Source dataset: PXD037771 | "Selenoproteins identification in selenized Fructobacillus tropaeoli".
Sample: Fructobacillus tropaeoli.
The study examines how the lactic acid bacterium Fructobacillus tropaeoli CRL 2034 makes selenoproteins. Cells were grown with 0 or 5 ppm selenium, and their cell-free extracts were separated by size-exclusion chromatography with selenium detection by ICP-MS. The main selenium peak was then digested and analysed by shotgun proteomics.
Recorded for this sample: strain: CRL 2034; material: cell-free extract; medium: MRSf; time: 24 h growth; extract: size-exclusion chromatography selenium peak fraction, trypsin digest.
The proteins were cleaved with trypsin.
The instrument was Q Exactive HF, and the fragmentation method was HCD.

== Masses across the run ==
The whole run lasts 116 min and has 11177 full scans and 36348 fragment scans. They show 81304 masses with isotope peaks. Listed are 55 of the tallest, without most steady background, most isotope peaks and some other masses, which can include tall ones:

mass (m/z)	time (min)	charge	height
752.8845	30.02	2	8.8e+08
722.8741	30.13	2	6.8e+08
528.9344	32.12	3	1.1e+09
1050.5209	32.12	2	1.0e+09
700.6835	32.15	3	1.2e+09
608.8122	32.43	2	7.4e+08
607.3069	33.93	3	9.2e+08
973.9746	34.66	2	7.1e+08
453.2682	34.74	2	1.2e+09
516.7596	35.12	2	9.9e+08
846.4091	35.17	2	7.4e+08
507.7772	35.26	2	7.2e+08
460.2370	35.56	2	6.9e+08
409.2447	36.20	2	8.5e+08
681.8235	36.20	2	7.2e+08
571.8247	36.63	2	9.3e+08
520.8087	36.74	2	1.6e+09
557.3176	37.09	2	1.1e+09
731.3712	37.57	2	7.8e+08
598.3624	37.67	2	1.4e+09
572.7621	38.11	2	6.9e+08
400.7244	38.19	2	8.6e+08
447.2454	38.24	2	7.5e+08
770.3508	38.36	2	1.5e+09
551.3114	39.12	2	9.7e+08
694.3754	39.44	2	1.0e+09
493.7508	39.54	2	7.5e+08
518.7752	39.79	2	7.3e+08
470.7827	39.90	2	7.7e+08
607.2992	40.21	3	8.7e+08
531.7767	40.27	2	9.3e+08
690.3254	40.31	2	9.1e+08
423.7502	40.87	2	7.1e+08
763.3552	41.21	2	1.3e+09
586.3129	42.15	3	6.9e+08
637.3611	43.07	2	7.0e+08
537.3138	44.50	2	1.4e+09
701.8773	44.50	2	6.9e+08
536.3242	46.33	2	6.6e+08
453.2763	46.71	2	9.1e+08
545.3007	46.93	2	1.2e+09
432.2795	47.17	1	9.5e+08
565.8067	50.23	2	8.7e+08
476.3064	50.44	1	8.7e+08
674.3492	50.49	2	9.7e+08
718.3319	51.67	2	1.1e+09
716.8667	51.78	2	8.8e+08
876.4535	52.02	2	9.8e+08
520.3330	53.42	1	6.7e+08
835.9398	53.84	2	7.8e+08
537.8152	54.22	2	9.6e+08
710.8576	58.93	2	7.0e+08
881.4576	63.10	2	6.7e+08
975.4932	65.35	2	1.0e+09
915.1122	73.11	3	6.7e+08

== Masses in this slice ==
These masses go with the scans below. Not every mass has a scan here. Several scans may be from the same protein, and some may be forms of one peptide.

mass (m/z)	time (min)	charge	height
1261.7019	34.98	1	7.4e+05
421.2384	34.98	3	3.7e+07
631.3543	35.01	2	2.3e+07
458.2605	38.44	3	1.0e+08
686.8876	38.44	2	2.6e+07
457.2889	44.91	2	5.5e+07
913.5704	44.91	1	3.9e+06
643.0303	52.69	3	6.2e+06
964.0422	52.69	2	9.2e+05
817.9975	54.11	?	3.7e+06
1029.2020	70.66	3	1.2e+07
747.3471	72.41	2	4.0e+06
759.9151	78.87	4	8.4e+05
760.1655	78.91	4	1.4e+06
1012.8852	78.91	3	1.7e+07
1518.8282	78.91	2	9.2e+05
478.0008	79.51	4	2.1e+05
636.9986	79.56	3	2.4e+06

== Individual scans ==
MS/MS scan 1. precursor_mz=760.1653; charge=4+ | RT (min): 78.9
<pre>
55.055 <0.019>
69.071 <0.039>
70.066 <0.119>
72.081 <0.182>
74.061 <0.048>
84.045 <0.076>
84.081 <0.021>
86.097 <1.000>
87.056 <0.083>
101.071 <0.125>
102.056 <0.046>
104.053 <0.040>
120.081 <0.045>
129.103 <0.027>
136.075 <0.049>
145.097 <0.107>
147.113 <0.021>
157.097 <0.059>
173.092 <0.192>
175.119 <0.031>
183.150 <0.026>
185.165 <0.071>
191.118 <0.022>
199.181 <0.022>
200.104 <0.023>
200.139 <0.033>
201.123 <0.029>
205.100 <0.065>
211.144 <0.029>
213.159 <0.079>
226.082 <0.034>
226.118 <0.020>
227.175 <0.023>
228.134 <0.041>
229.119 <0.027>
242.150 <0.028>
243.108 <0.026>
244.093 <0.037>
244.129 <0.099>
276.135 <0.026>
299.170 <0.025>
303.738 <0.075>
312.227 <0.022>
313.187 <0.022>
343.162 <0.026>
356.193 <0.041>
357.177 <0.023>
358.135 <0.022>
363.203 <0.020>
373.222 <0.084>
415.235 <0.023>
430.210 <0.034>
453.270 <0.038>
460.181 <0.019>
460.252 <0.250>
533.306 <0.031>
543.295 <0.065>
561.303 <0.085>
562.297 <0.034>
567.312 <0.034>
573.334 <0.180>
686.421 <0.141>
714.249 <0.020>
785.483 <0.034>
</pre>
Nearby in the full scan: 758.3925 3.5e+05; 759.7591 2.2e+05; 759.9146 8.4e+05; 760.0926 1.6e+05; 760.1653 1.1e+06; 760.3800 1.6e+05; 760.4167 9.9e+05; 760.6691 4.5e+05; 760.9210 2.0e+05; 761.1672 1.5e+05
What each peak is: y1 +R = 175.119, y3 +PT = 373.222, y4 +S = 460.252, y5 +I = 573.334, y6 +I = 686.421, y7 +V = 785.483, b2 +TA = 173.092, b3 +A = 244.129, b6 +FGL = 561.303, y3-NH3 = 356.193, b3-H2O = 226.118, b5-H2O = 430.210, b6-H2O = 543.295, a1 = 74.061, a2 = 145.097, a6 = 533.306, int(LP-CO) = 183.150, int(VI-CO) = 185.165, int(IL-CO) = 199.181, int(QA) = 200.104, int(NI-CO) = 200.139, int(IS) = 201.123, int(LP) = 211.144, int(VI) = 213.159, int(EN-H2O) = 226.082, int(IL) = 227.175, int(NI) = 228.134, int(ID) = 229.119, int(IQ) = 242.150, int(QN) = 243.108, int(EN) = 244.093, int(AFG) = 276.135, int(QAV) = 299.170, int(IQA) = 313.187, int(NID) = 343.162, int(LEN) = 357.177, int(NDQ) = 358.135, int(FGLP) = 415.235, int(PILE) = 453.270, int(PILEN) = 567.312, immonium P = 70.066, immonium V = 72.081, immonium E-H2O = 84.045, immonium L/I = 86.097, immonium N = 87.056, immonium Q = 101.071, immonium E = 102.056, immonium F = 120.081
Potential peptides: {"TAAFGLPILENIDLNDQNIQAVIISPTR picked at isotope +1": "85%"}
From: Superfamily II DNA and RNA helicase (SrmB) (R53137_KAKDMLNK_01056, A0ABN9YUM9)

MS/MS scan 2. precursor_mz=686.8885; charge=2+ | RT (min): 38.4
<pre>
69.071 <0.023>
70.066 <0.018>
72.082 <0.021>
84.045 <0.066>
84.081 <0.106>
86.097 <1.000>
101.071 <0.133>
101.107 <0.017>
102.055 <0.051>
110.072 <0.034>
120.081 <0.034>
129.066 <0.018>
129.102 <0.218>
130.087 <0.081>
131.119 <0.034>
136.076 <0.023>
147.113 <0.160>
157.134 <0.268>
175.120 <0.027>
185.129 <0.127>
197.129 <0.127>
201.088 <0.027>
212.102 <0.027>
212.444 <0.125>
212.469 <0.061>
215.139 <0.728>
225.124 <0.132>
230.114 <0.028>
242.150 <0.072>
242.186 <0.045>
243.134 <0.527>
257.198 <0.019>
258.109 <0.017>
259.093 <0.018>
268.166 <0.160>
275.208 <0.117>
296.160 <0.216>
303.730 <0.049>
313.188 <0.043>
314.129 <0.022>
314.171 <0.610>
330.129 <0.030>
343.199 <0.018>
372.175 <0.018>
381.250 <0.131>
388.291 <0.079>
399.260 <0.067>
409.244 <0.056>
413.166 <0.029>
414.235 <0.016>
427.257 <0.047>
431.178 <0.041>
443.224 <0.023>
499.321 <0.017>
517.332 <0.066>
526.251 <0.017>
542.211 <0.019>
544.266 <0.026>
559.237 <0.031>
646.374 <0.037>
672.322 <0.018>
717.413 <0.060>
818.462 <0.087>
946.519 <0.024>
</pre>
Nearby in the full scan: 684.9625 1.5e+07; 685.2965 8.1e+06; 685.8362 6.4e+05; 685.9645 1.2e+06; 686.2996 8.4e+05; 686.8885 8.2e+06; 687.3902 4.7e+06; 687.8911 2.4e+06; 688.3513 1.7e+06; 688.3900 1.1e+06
What each peak is: y1 +K = 147.113, y2 +K = 275.208, y3 +L = 388.291, y4 +E = 517.332, y5 +E = 646.374, y6 +A = 717.413, y7 +T = 818.462, y8 +Q = 946.519, b2 +EL = 243.134, b3 +A = 314.171, b4 +I = 427.257, y1-H2O = 129.102, y1-NH3 = 130.087, y2-H2O = 257.198, y4-H2O = 499.321, b2-H2O = 225.124, b3-H2O = 296.160, b4-H2O = 409.244, a1 = 102.055, a2 = 215.139, a4 = 399.260, int(LA-CO) = 157.134, int(LA) = 185.129, int(AE) = 201.088, int(QT-H2O) = 212.102, int(QT) = 230.114, int(IQ) = 242.150, int(LK) = 242.186, int(EE) = 259.093, int(AIQ) = 313.188, int(AEE) = 330.129, int(IQT) = 343.199, int(EEL) = 372.175, int(AIQT) = 414.235, int(TAEE) = 431.178, immonium E-H2O = 84.045, immonium K-NH3 = 84.081, immonium L/I = 86.097, immonium Q = 101.071, immonium K = 101.107
Potential peptides: {"ELAIQTAEELKK": "99%"}
From: Superfamily II DNA and RNA helicase (SrmB) (R53137_KAKDMLNK_01056, A0ABN9YUM9)

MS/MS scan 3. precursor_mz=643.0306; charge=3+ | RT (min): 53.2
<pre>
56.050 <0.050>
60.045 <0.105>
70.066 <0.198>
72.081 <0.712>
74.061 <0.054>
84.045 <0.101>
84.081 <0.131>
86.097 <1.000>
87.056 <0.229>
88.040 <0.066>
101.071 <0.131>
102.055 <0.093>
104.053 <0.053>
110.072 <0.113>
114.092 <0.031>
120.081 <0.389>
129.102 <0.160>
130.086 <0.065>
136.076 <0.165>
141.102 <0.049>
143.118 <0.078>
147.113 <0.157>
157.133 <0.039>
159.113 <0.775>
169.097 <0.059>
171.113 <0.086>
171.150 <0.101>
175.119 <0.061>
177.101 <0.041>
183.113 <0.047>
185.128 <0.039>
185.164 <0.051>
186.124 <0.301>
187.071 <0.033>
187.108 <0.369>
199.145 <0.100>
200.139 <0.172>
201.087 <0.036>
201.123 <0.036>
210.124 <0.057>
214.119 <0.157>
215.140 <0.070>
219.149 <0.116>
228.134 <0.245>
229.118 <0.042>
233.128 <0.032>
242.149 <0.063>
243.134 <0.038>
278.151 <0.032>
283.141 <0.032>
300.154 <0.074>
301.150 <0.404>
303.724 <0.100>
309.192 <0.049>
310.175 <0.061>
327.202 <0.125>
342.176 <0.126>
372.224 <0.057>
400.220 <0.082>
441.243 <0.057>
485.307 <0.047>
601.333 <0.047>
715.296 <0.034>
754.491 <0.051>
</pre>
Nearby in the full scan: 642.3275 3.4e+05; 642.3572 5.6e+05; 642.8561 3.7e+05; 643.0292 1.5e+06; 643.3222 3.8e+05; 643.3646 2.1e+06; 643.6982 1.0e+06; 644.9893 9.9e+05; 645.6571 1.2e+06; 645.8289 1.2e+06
What each peak is: y1 +K = 147.113, y1²⁺ = 74.061, y4 +PQI = 485.307, y6 +IR = 754.491, y11²⁺ = 601.333, b2 +SV = 187.108, b3 +N = 301.150, b4 +V = 400.220, y1-H2O = 129.102, y1-NH3 = 130.086, b2-H2O = 169.097, b3-H2O = 283.141, a1 = 60.045, a2 = 159.113, a4 = 372.224, int(VV-CO) = 171.150, int(VN-CO) = 186.124, int(AD) = 187.071, int(VV) = 199.145, int(VQ-CO) = 200.139, int(DI-CO) = 201.123, int(VN) = 214.119, int(VQ) = 228.134, int(DI) = 229.118, int(QI) = 242.149, int(ADI) = 300.154, int(VQV) = 327.202, int(NVQ) = 342.176, int(VNVQ) = 441.243, immonium P = 70.066, immonium V = 72.081, immonium Q-NH3 = 84.045, immonium K-NH3 = 84.081, immonium L/I = 86.097, immonium N = 87.056, immonium D = 88.040, immonium Q = 101.071, immonium F = 120.081
Potential peptides: {"SVNVQVVFGGADIRPQIK": "90%"}
From: Superfamily II DNA and RNA helicase (SrmB) (R53137_KAKDMLNK_01056, A0ABN9YUM9)

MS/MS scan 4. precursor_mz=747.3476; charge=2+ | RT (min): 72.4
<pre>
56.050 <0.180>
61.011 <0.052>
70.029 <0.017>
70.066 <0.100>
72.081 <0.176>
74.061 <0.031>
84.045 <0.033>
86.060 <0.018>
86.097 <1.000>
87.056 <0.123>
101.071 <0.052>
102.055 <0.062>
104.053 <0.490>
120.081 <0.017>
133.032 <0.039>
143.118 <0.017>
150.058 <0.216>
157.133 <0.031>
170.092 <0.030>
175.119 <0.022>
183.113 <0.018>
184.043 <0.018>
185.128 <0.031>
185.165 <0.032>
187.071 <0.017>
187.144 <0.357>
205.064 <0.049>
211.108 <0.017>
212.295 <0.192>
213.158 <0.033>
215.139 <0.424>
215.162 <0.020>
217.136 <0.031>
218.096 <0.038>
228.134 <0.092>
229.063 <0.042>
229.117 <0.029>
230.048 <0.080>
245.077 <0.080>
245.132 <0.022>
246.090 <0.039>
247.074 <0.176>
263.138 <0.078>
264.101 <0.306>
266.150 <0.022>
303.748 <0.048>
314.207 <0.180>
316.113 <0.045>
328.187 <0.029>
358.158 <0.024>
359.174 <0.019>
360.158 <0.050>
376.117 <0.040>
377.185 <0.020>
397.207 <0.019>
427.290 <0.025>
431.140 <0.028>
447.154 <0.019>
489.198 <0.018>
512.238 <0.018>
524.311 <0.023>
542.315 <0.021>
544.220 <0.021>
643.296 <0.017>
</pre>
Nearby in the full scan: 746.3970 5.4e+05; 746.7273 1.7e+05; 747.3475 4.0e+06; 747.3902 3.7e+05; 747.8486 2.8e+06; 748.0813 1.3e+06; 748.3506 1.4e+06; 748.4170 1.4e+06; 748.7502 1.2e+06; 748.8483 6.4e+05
What each peak is: y1 +M = 150.058, y2 +N = 264.101, y3 +L = 377.185, b2 +TL = 215.139, b3 +V = 314.207, b4 +L = 427.290, b5 +D = 542.315, y2-H2O = 246.090, y2-NH3 = 247.074, y3-H2O = 359.174, y3-NH3 = 360.158, b5-H2O = 524.311, a1 = 74.061, a2 = 187.144, int(LV-CO) = 185.165, int(AD) = 187.071, int(LV) = 213.158, int(ML-CO) = 217.136, int(LN) = 228.134, int(LD) = 229.117, int(DE) = 245.077, int(ML) = 245.132, int(DEA) = 316.113, int(VLD) = 328.187, int(LDE) = 358.158, int(DEM) = 376.117, int(DEAD) = 431.140, int(ADEM) = 447.154, int(DEML) = 489.198, immonium V = 72.081, immonium E-H2O = 84.045, immonium L/I = 86.097, immonium N = 87.056, immonium E = 102.055, immonium M = 104.053
Potential peptides: {"TLVLDEADEMLNM": "99%"}
From: Superfamily II DNA and RNA helicase (SrmB) (R53137_KAKDMLNK_01056, A0ABN9YUM9)

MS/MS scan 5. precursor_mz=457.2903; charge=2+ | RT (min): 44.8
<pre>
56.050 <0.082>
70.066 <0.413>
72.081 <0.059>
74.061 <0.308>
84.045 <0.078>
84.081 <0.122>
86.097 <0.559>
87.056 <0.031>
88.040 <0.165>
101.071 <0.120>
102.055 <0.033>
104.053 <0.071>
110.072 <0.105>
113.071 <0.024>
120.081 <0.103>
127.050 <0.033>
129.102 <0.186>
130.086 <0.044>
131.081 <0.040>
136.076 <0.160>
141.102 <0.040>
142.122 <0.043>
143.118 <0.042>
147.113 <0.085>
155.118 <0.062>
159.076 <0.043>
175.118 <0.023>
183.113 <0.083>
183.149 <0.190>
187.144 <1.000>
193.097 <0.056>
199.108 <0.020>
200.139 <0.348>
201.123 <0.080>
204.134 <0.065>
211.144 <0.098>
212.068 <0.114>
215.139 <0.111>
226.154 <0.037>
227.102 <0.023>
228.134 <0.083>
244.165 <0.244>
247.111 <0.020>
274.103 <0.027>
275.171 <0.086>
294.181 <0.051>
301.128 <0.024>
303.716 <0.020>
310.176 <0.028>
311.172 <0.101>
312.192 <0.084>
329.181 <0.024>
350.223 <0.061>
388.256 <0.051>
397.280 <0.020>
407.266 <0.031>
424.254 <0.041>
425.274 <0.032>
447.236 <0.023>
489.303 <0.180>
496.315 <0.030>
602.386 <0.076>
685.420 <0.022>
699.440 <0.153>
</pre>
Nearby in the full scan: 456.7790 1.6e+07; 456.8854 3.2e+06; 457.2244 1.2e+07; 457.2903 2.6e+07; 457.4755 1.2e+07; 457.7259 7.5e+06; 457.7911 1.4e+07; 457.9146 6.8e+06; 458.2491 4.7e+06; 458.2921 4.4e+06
What each peak is: y1 +K = 147.113, y2 +G = 204.134, y3 +A = 275.171, y4 +L = 388.256, y5 +T = 489.303, y6 +L = 602.386, y7 +P = 699.440, y7²⁺ = 350.223, b2 +TI = 215.139, b3 +P = 312.192, b4 +L = 425.274, y1-H2O = 129.102, y1-NH3 = 130.086, b3-H2O = 294.181, b4-H2O = 407.266, a1 = 74.061, a2 = 187.144, a4 = 397.280, int(IP-CO) = 183.149, int(IP) = 211.144, int(PLTLA) = 496.315, immonium P = 70.066, immonium K-NH3 = 84.081, immonium L/I = 86.097
Potential peptides: {"TIPLTLAGK": "99%"}
From: Superfamily II DNA and RNA helicase (SrmB) (R53137_KAKDMLNK_01056, A0ABN9YUM9)

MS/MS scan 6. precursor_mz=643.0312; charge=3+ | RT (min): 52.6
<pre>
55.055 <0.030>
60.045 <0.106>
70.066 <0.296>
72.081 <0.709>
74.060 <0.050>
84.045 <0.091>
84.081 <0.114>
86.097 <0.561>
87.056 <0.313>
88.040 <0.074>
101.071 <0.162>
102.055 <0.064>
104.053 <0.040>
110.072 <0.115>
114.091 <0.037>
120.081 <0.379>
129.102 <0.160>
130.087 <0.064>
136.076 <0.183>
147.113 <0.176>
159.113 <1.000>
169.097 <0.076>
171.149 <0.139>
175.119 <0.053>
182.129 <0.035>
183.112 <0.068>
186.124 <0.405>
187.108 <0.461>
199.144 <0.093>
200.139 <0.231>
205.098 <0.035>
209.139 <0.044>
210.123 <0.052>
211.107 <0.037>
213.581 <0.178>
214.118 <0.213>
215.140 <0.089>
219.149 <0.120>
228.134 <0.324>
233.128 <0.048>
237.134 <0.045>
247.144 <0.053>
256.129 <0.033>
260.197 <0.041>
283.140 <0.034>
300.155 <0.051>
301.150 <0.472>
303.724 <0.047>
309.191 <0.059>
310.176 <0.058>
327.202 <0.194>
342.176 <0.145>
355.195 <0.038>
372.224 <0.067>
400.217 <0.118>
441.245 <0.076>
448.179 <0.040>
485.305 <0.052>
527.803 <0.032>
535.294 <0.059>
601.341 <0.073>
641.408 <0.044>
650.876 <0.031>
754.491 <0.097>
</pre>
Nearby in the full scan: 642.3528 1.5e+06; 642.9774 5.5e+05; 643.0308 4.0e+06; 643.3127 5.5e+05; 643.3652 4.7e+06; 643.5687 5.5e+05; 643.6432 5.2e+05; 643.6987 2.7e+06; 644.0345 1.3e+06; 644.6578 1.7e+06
The same precursor as scan 3. Shared peaks include scan 3's b2, b3, b4, y1, y1²⁺, y4, y6 and y11²⁺.
What each peak is: y1 +K = 147.113, y1²⁺ = 74.060, y2 +I = 260.197, y4 +PQ = 485.305, y5 +R = 641.408, y6 +I = 754.491, y10²⁺ = 527.803, y11²⁺ +F = 601.341, y12²⁺ +V = 650.876, b2 +SV = 187.108, b3 +N = 301.150, b4 +V = 400.217, y1-H2O = 129.102, y1-NH3 = 130.087, b2-H2O = 169.097, b3-H2O = 283.140, a1 = 60.045, a2 = 159.113, a4 = 372.224, int(VV-CO) = 171.149, int(VN-CO) = 186.124, int(VV) = 199.144, int(VQ-CO) = 200.139, int(FG) = 205.098, int(VN) = 214.118, int(VF-CO) = 219.149, int(VQ) = 228.134, int(VF) = 247.144, int(ADI) = 300.155, int(VQV) = 327.202, int(NVQ) = 342.176, int(VNVQ) = 441.245, immonium P = 70.066, immonium V = 72.081, immonium Q-NH3 = 84.045, immonium K-NH3 = 84.081, immonium L/I = 86.097, immonium N = 87.056, immonium D = 88.040, immonium Q = 101.071, immonium F = 120.081
Potential peptides: {"SVNVQVVFGGADIRPQIK": "99%"}
From: Superfamily II DNA and RNA helicase (SrmB) (R53137_KAKDMLNK_01056, A0ABN9YUM9)

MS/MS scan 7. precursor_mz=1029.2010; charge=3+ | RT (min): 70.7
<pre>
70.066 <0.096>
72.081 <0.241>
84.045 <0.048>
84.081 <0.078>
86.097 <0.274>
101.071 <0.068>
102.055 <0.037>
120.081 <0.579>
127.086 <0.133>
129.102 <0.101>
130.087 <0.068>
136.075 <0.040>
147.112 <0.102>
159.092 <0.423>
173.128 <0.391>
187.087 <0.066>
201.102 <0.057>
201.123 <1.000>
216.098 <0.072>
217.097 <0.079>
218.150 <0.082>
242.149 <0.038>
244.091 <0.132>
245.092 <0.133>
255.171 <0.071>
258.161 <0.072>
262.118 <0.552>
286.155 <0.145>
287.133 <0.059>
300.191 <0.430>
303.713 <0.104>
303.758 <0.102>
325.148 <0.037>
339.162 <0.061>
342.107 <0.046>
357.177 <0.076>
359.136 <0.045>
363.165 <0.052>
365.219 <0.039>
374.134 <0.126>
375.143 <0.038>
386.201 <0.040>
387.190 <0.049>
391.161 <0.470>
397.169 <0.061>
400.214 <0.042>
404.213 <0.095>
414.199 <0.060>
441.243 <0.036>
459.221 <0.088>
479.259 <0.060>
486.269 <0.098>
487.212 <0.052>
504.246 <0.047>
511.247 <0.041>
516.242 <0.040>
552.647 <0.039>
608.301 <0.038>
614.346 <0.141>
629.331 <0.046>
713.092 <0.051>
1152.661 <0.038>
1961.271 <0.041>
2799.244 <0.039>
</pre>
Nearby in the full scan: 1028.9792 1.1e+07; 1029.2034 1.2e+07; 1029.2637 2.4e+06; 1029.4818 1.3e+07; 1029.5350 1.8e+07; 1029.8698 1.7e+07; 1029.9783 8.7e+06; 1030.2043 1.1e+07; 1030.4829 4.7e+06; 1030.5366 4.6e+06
What each peak is: y1 +K = 147.112, y3 +QE = 404.213, y5 +PI = 614.346, b2 +FN = 262.118, b3 +E = 391.161, b4 +L = 504.246, y1-H2O = 129.102, y1-NH3 = 130.087, y3-H2O = 386.201, y3-NH3 = 387.190, b2-NH3 = 245.092, b3-NH3 = 374.134, a3 = 363.165, int(SQA) = 287.133, int(NEL) = 357.177, int(NELG) = 414.199, immonium P = 70.066, immonium V = 72.081, immonium E-H2O = 84.045, immonium K-NH3 = 84.081, immonium L/I = 86.097, immonium Q = 101.071, immonium E = 102.055, immonium F = 120.081, immonium Y = 136.075
Potential peptides: {"FNELGLSQAILQSIEAHGYVEATPIQEK": "60%"}
From: Superfamily II DNA and RNA helicase (SrmB) (R53137_KAKDMLNK_01056, A0ABN9YUM9), if the peptide is right

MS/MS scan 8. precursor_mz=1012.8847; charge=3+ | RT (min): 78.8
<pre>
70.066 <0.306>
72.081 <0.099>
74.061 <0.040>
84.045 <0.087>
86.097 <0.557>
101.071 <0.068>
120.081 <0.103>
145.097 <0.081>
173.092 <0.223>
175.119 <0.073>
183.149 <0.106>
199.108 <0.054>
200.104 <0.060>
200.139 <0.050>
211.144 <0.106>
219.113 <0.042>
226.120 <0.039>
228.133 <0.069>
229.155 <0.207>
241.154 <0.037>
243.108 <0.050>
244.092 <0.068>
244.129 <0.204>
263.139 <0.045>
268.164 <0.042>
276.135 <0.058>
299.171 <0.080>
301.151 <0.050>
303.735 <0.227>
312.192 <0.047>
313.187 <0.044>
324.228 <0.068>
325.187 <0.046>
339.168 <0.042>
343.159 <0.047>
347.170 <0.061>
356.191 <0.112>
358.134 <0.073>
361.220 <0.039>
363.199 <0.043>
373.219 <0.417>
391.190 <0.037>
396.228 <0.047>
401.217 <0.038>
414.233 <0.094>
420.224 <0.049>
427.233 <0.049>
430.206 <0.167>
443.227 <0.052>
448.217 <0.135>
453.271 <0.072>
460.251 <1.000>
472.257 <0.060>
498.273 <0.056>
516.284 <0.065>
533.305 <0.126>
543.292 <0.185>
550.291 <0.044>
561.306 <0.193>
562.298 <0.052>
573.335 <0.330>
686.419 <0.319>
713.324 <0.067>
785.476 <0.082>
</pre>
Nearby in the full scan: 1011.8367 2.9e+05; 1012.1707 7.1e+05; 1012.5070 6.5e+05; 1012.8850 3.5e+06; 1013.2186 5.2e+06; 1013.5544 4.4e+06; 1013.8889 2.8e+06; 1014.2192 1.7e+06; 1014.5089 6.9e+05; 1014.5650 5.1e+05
What each peak is: y1 +R = 175.119, y3 +PT = 373.219, y4 +S = 460.251, y5 +I = 573.335, y6 +I = 686.419, b2 +TA = 173.092, b3 +A = 244.129, b5 +FG = 448.217, b6 +L = 561.306, y3-NH3 = 356.191, y4-NH3 = 443.227, b3-H2O = 226.120, b5-H2O = 430.206, b6-H2O = 543.292, a1 = 74.061, a2 = 145.097, a5 = 420.224, a6 = 533.305, int(LP-CO) = 183.149, int(PT) = 199.108, int(QA) = 200.104, int(NI-CO) = 200.139, int(LP) = 211.144, int(AF) = 219.113, int(NI) = 228.133, int(QN) = 243.108, int(EN) = 244.092, int(GLP) = 268.164, int(AFG) = 276.135, int(QAV) = 299.171, int(IQA) = 313.187, int(LPI) = 324.228, int(NID) = 343.159, int(AAFG) = 347.170, int(NDQ) = 358.134, int(NIQA) = 427.233, int(PILE) = 453.271, immonium P = 70.066, immonium V = 72.081, immonium E-H2O = 84.045, immonium L/I = 86.097, immonium Q = 101.071, immonium F = 120.081
Potential peptides: {"TAAFGLPILENIDLNDQNIQAVIISPTR": "90%"}
From: Superfamily II DNA and RNA helicase (SrmB) (R53137_KAKDMLNK_01056, A0ABN9YUM9)

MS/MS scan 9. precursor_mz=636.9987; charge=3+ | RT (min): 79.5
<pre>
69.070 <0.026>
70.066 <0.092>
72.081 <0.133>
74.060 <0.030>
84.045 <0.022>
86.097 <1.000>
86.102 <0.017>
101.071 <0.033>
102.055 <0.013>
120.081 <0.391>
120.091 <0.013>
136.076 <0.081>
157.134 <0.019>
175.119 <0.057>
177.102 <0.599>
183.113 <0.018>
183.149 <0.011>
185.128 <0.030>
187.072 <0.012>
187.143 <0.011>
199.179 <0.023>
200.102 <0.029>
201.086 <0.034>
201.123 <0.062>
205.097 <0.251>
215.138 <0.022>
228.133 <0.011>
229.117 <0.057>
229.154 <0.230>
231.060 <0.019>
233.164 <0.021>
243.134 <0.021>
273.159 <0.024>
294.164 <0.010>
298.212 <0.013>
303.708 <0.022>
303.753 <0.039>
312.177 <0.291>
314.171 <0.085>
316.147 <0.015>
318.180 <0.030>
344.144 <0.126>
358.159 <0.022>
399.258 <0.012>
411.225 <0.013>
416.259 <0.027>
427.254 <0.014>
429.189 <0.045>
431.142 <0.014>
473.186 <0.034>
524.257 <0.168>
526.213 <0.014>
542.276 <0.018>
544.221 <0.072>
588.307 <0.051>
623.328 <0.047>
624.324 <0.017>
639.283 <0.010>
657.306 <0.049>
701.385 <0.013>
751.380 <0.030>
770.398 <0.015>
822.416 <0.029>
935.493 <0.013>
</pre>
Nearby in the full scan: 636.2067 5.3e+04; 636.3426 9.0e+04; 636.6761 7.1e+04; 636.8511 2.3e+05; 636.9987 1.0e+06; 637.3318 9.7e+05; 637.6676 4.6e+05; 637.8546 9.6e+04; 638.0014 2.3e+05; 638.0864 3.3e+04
What each peak is: y1 +R = 175.119, y2 +H = 312.177, y4 +PD = 524.257, y5 +V = 623.328, y6 +Q = 751.380, y7 +A = 822.416, y8 +I = 935.493, b2 +GF = 205.097, b3 +L = 318.180, y2-H2O = 294.164, a2 = 177.102, int(AI-CO) = 157.134, int(AI) = 185.128, int(AQ) = 200.102, int(EA) = 201.086, int(LD-CO) = 201.123, int(IE-CO) = 215.138, int(QV) = 228.133, int(LD) = 229.117, int(DD) = 231.060, int(IE) = 243.134, int(AII) = 298.212, int(IEA) = 314.171, int(LDD) = 344.144, int(DIE) = 358.159, int(IEAI) = 427.254, int(DDIE) = 473.186, immonium P = 70.066, immonium V = 72.081, immonium E-H2O = 84.045, immonium L/I = 86.097, immonium Q = 101.071, immonium E = 102.055, immonium F = 120.081
Potential peptides: {"GFLDDIEAIIAQVPDHR": "99%"}
From: Superfamily II DNA and RNA helicase (SrmB) (R53137_KAKDMLNK_01056, A0ABN9YUM9)

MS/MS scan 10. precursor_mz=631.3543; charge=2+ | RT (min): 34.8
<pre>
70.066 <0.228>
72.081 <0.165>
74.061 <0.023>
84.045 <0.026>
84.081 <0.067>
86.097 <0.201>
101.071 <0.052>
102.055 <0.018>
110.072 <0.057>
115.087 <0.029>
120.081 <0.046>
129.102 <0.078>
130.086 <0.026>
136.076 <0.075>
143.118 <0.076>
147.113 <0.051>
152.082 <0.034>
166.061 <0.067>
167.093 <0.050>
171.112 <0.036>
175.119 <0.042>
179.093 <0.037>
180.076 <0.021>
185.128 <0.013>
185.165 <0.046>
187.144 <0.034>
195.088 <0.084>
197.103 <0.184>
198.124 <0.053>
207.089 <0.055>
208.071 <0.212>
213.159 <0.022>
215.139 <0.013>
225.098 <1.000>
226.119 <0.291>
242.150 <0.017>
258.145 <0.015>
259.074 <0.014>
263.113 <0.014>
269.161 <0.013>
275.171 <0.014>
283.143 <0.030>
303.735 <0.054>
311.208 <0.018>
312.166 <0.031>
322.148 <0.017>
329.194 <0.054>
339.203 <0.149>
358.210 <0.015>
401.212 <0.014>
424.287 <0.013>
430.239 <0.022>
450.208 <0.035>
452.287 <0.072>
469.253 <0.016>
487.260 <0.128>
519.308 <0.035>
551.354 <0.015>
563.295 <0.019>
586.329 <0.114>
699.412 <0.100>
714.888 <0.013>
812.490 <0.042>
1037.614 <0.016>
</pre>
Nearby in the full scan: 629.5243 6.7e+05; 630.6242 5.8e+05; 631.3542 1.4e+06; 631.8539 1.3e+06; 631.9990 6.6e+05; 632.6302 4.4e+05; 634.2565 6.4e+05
What each peak is: y1 +R = 175.119, y3 +PG = 329.194, y4 +T = 430.239, y5 +G = 487.260, y6 +V = 586.329, y7 +L = 699.412, y8 +I = 812.490, y10 +PQ = 1037.614, y10²⁺ = 519.308, b2 +SH = 225.098, b3 +P = 322.148, b4 +Q = 450.208, b5 +I = 563.295, y3-NH3 = 312.166, y5-H2O = 469.253, b2-H2O = 207.089, a2 = 197.103, int(LV-CO) = 185.165, int(PQ-CO) = 198.124, int(LV) = 213.159, int(PQ) = 226.119, int(QI) = 242.150, int(VGT) = 258.145, int(PQI) = 339.203, int(PQIL) = 452.287, int(PQILV) = 551.354, immonium P = 70.066, immonium V = 72.081, immonium T = 74.061, immonium Q-NH3 = 84.045, immonium L/I = 86.097, immonium Q = 101.071, immonium H = 110.072
Potential peptides: {"SHPQILVGTPGR": "99%"}
From: Superfamily II DNA and RNA helicase (SrmB) (R53137_KAKDMLNK_01056, A0ABN9YUM9)

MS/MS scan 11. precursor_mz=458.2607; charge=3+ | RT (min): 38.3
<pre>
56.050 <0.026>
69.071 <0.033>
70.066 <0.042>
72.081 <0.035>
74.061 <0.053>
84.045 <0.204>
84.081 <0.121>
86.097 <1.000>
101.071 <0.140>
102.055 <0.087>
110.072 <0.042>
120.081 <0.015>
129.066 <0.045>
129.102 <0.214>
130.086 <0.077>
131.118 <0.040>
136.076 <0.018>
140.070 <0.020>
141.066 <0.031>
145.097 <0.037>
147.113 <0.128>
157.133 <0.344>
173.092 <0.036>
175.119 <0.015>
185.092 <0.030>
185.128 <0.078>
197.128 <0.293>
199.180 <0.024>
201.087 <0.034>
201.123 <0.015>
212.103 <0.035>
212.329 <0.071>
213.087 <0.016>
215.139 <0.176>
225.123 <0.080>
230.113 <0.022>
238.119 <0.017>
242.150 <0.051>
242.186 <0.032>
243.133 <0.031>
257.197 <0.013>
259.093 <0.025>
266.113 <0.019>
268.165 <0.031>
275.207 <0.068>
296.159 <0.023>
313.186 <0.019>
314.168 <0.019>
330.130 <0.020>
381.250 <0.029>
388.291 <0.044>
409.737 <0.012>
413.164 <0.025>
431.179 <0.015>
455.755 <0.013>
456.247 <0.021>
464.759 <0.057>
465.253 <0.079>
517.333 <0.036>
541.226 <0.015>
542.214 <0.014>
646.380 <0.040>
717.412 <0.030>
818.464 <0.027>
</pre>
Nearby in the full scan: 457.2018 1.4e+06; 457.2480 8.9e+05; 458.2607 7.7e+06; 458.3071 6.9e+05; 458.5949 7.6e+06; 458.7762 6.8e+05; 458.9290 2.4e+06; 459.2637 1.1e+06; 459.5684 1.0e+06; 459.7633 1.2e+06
The same neutral mass as scan 2, at another charge and at about the same time. The peaks in common include that scan's b3, y1, y2, y3, y4, y5, y6 and y7.
What each peak is: y1 +K = 147.113, y1²⁺ = 74.061, y2 +K = 275.207, y3 +L = 388.291, y4 +E = 517.333, y5 +E = 646.380, y6 +A = 717.412, y7 +T = 818.464, y7²⁺ = 409.737, b2 +EL = 243.133, b3 +A = 314.168, y1-H2O = 129.102, y1-NH3 = 130.086, y2-H2O = 257.197, y8-H2O²⁺ = 464.759, y8-NH3²⁺ = 465.253, b2-H2O = 225.123, b3-H2O = 296.159, a1 = 102.055, a2 = 215.139, int(TA-CO) = 145.097, int(LA-CO) = 157.133, int(TA) = 173.092, int(LA) = 185.128, int(AE) = 201.087, int(QT-H2O) = 212.103, int(QT) = 230.113, int(IQ) = 242.150, int(LK) = 242.186, int(EE) = 259.093, int(AIQ) = 313.186, int(AEE) = 330.130, int(TAEE) = 431.179, immonium E-H2O = 84.045, immonium K-NH3 = 84.081, immonium L/I = 86.097, immonium Q = 101.071
Potential peptides: {"ELAIQTAEELKK": "99%"}
From: Superfamily II DNA and RNA helicase (SrmB) (R53137_KAKDMLNK_01056, A0ABN9YUM9)

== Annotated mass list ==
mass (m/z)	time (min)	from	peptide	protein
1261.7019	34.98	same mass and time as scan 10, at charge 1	SHPQILVGTPGR	Superfamily II DNA and RNA helicase (SrmB) (A0ABN9YUM9)
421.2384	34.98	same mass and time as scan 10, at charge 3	SHPQILVGTPGR	Superfamily II DNA and RNA helicase (SrmB) (A0ABN9YUM9)
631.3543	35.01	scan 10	SHPQILVGTPGR	Superfamily II DNA and RNA helicase (SrmB) (A0ABN9YUM9)
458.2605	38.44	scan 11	ELAIQTAEELKK	Superfamily II DNA and RNA helicase (SrmB) (A0ABN9YUM9)
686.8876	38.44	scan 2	ELAIQTAEELKK	Superfamily II DNA and RNA helicase (SrmB) (A0ABN9YUM9)
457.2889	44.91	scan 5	TIPLTLAGK	Superfamily II DNA and RNA helicase (SrmB) (A0ABN9YUM9)
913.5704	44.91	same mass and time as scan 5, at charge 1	TIPLTLAGK	Superfamily II DNA and RNA helicase (SrmB) (A0ABN9YUM9)
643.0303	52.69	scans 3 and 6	SVNVQVVFGGADIRPQIK	Superfamily II DNA and RNA helicase (SrmB) (A0ABN9YUM9)
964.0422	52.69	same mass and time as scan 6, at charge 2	SVNVQVVFGGADIRPQIK	Superfamily II DNA and RNA helicase (SrmB) (A0ABN9YUM9)
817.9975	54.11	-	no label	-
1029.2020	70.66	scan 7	FNELGLSQAILQSIEAHGYVEATPIQEK (uncertain)	Superfamily II DNA and RNA helicase (SrmB) (A0ABN9YUM9), if the peptide is right
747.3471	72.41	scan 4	TLVLDEADEMLNM	Superfamily II DNA and RNA helicase (SrmB) (A0ABN9YUM9)
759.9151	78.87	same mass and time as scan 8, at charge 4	TAAFGLPILENIDLNDQNIQAVIISPTR	Superfamily II DNA and RNA helicase (SrmB) (A0ABN9YUM9)
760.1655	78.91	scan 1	TAAFGLPILENIDLNDQNIQAVIISPTR picked at isotope +1	Superfamily II DNA and RNA helicase (SrmB) (A0ABN9YUM9)
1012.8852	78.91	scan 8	TAAFGLPILENIDLNDQNIQAVIISPTR	Superfamily II DNA and RNA helicase (SrmB) (A0ABN9YUM9)
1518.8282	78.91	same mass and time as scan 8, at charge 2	TAAFGLPILENIDLNDQNIQAVIISPTR	Superfamily II DNA and RNA helicase (SrmB) (A0ABN9YUM9)
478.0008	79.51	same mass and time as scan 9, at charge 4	GFLDDIEAIIAQVPDHR	Superfamily II DNA and RNA helicase (SrmB) (A0ABN9YUM9)
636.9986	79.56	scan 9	GFLDDIEAIIAQVPDHR	Superfamily II DNA and RNA helicase (SrmB) (A0ABN9YUM9)

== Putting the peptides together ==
- Scans 1, 2, 3, 4, 5, 6, 8, 9, 10 and 11: 7 peptides of Superfamily II DNA and RNA helicase (SrmB) (R53137_KAKDMLNK_01056, A0ABN9YUM9). These scans cover residues 31-39, 52-91, 97-114, 118-129 and 146-175 of its 520 residues. Scan 7 may belong here too.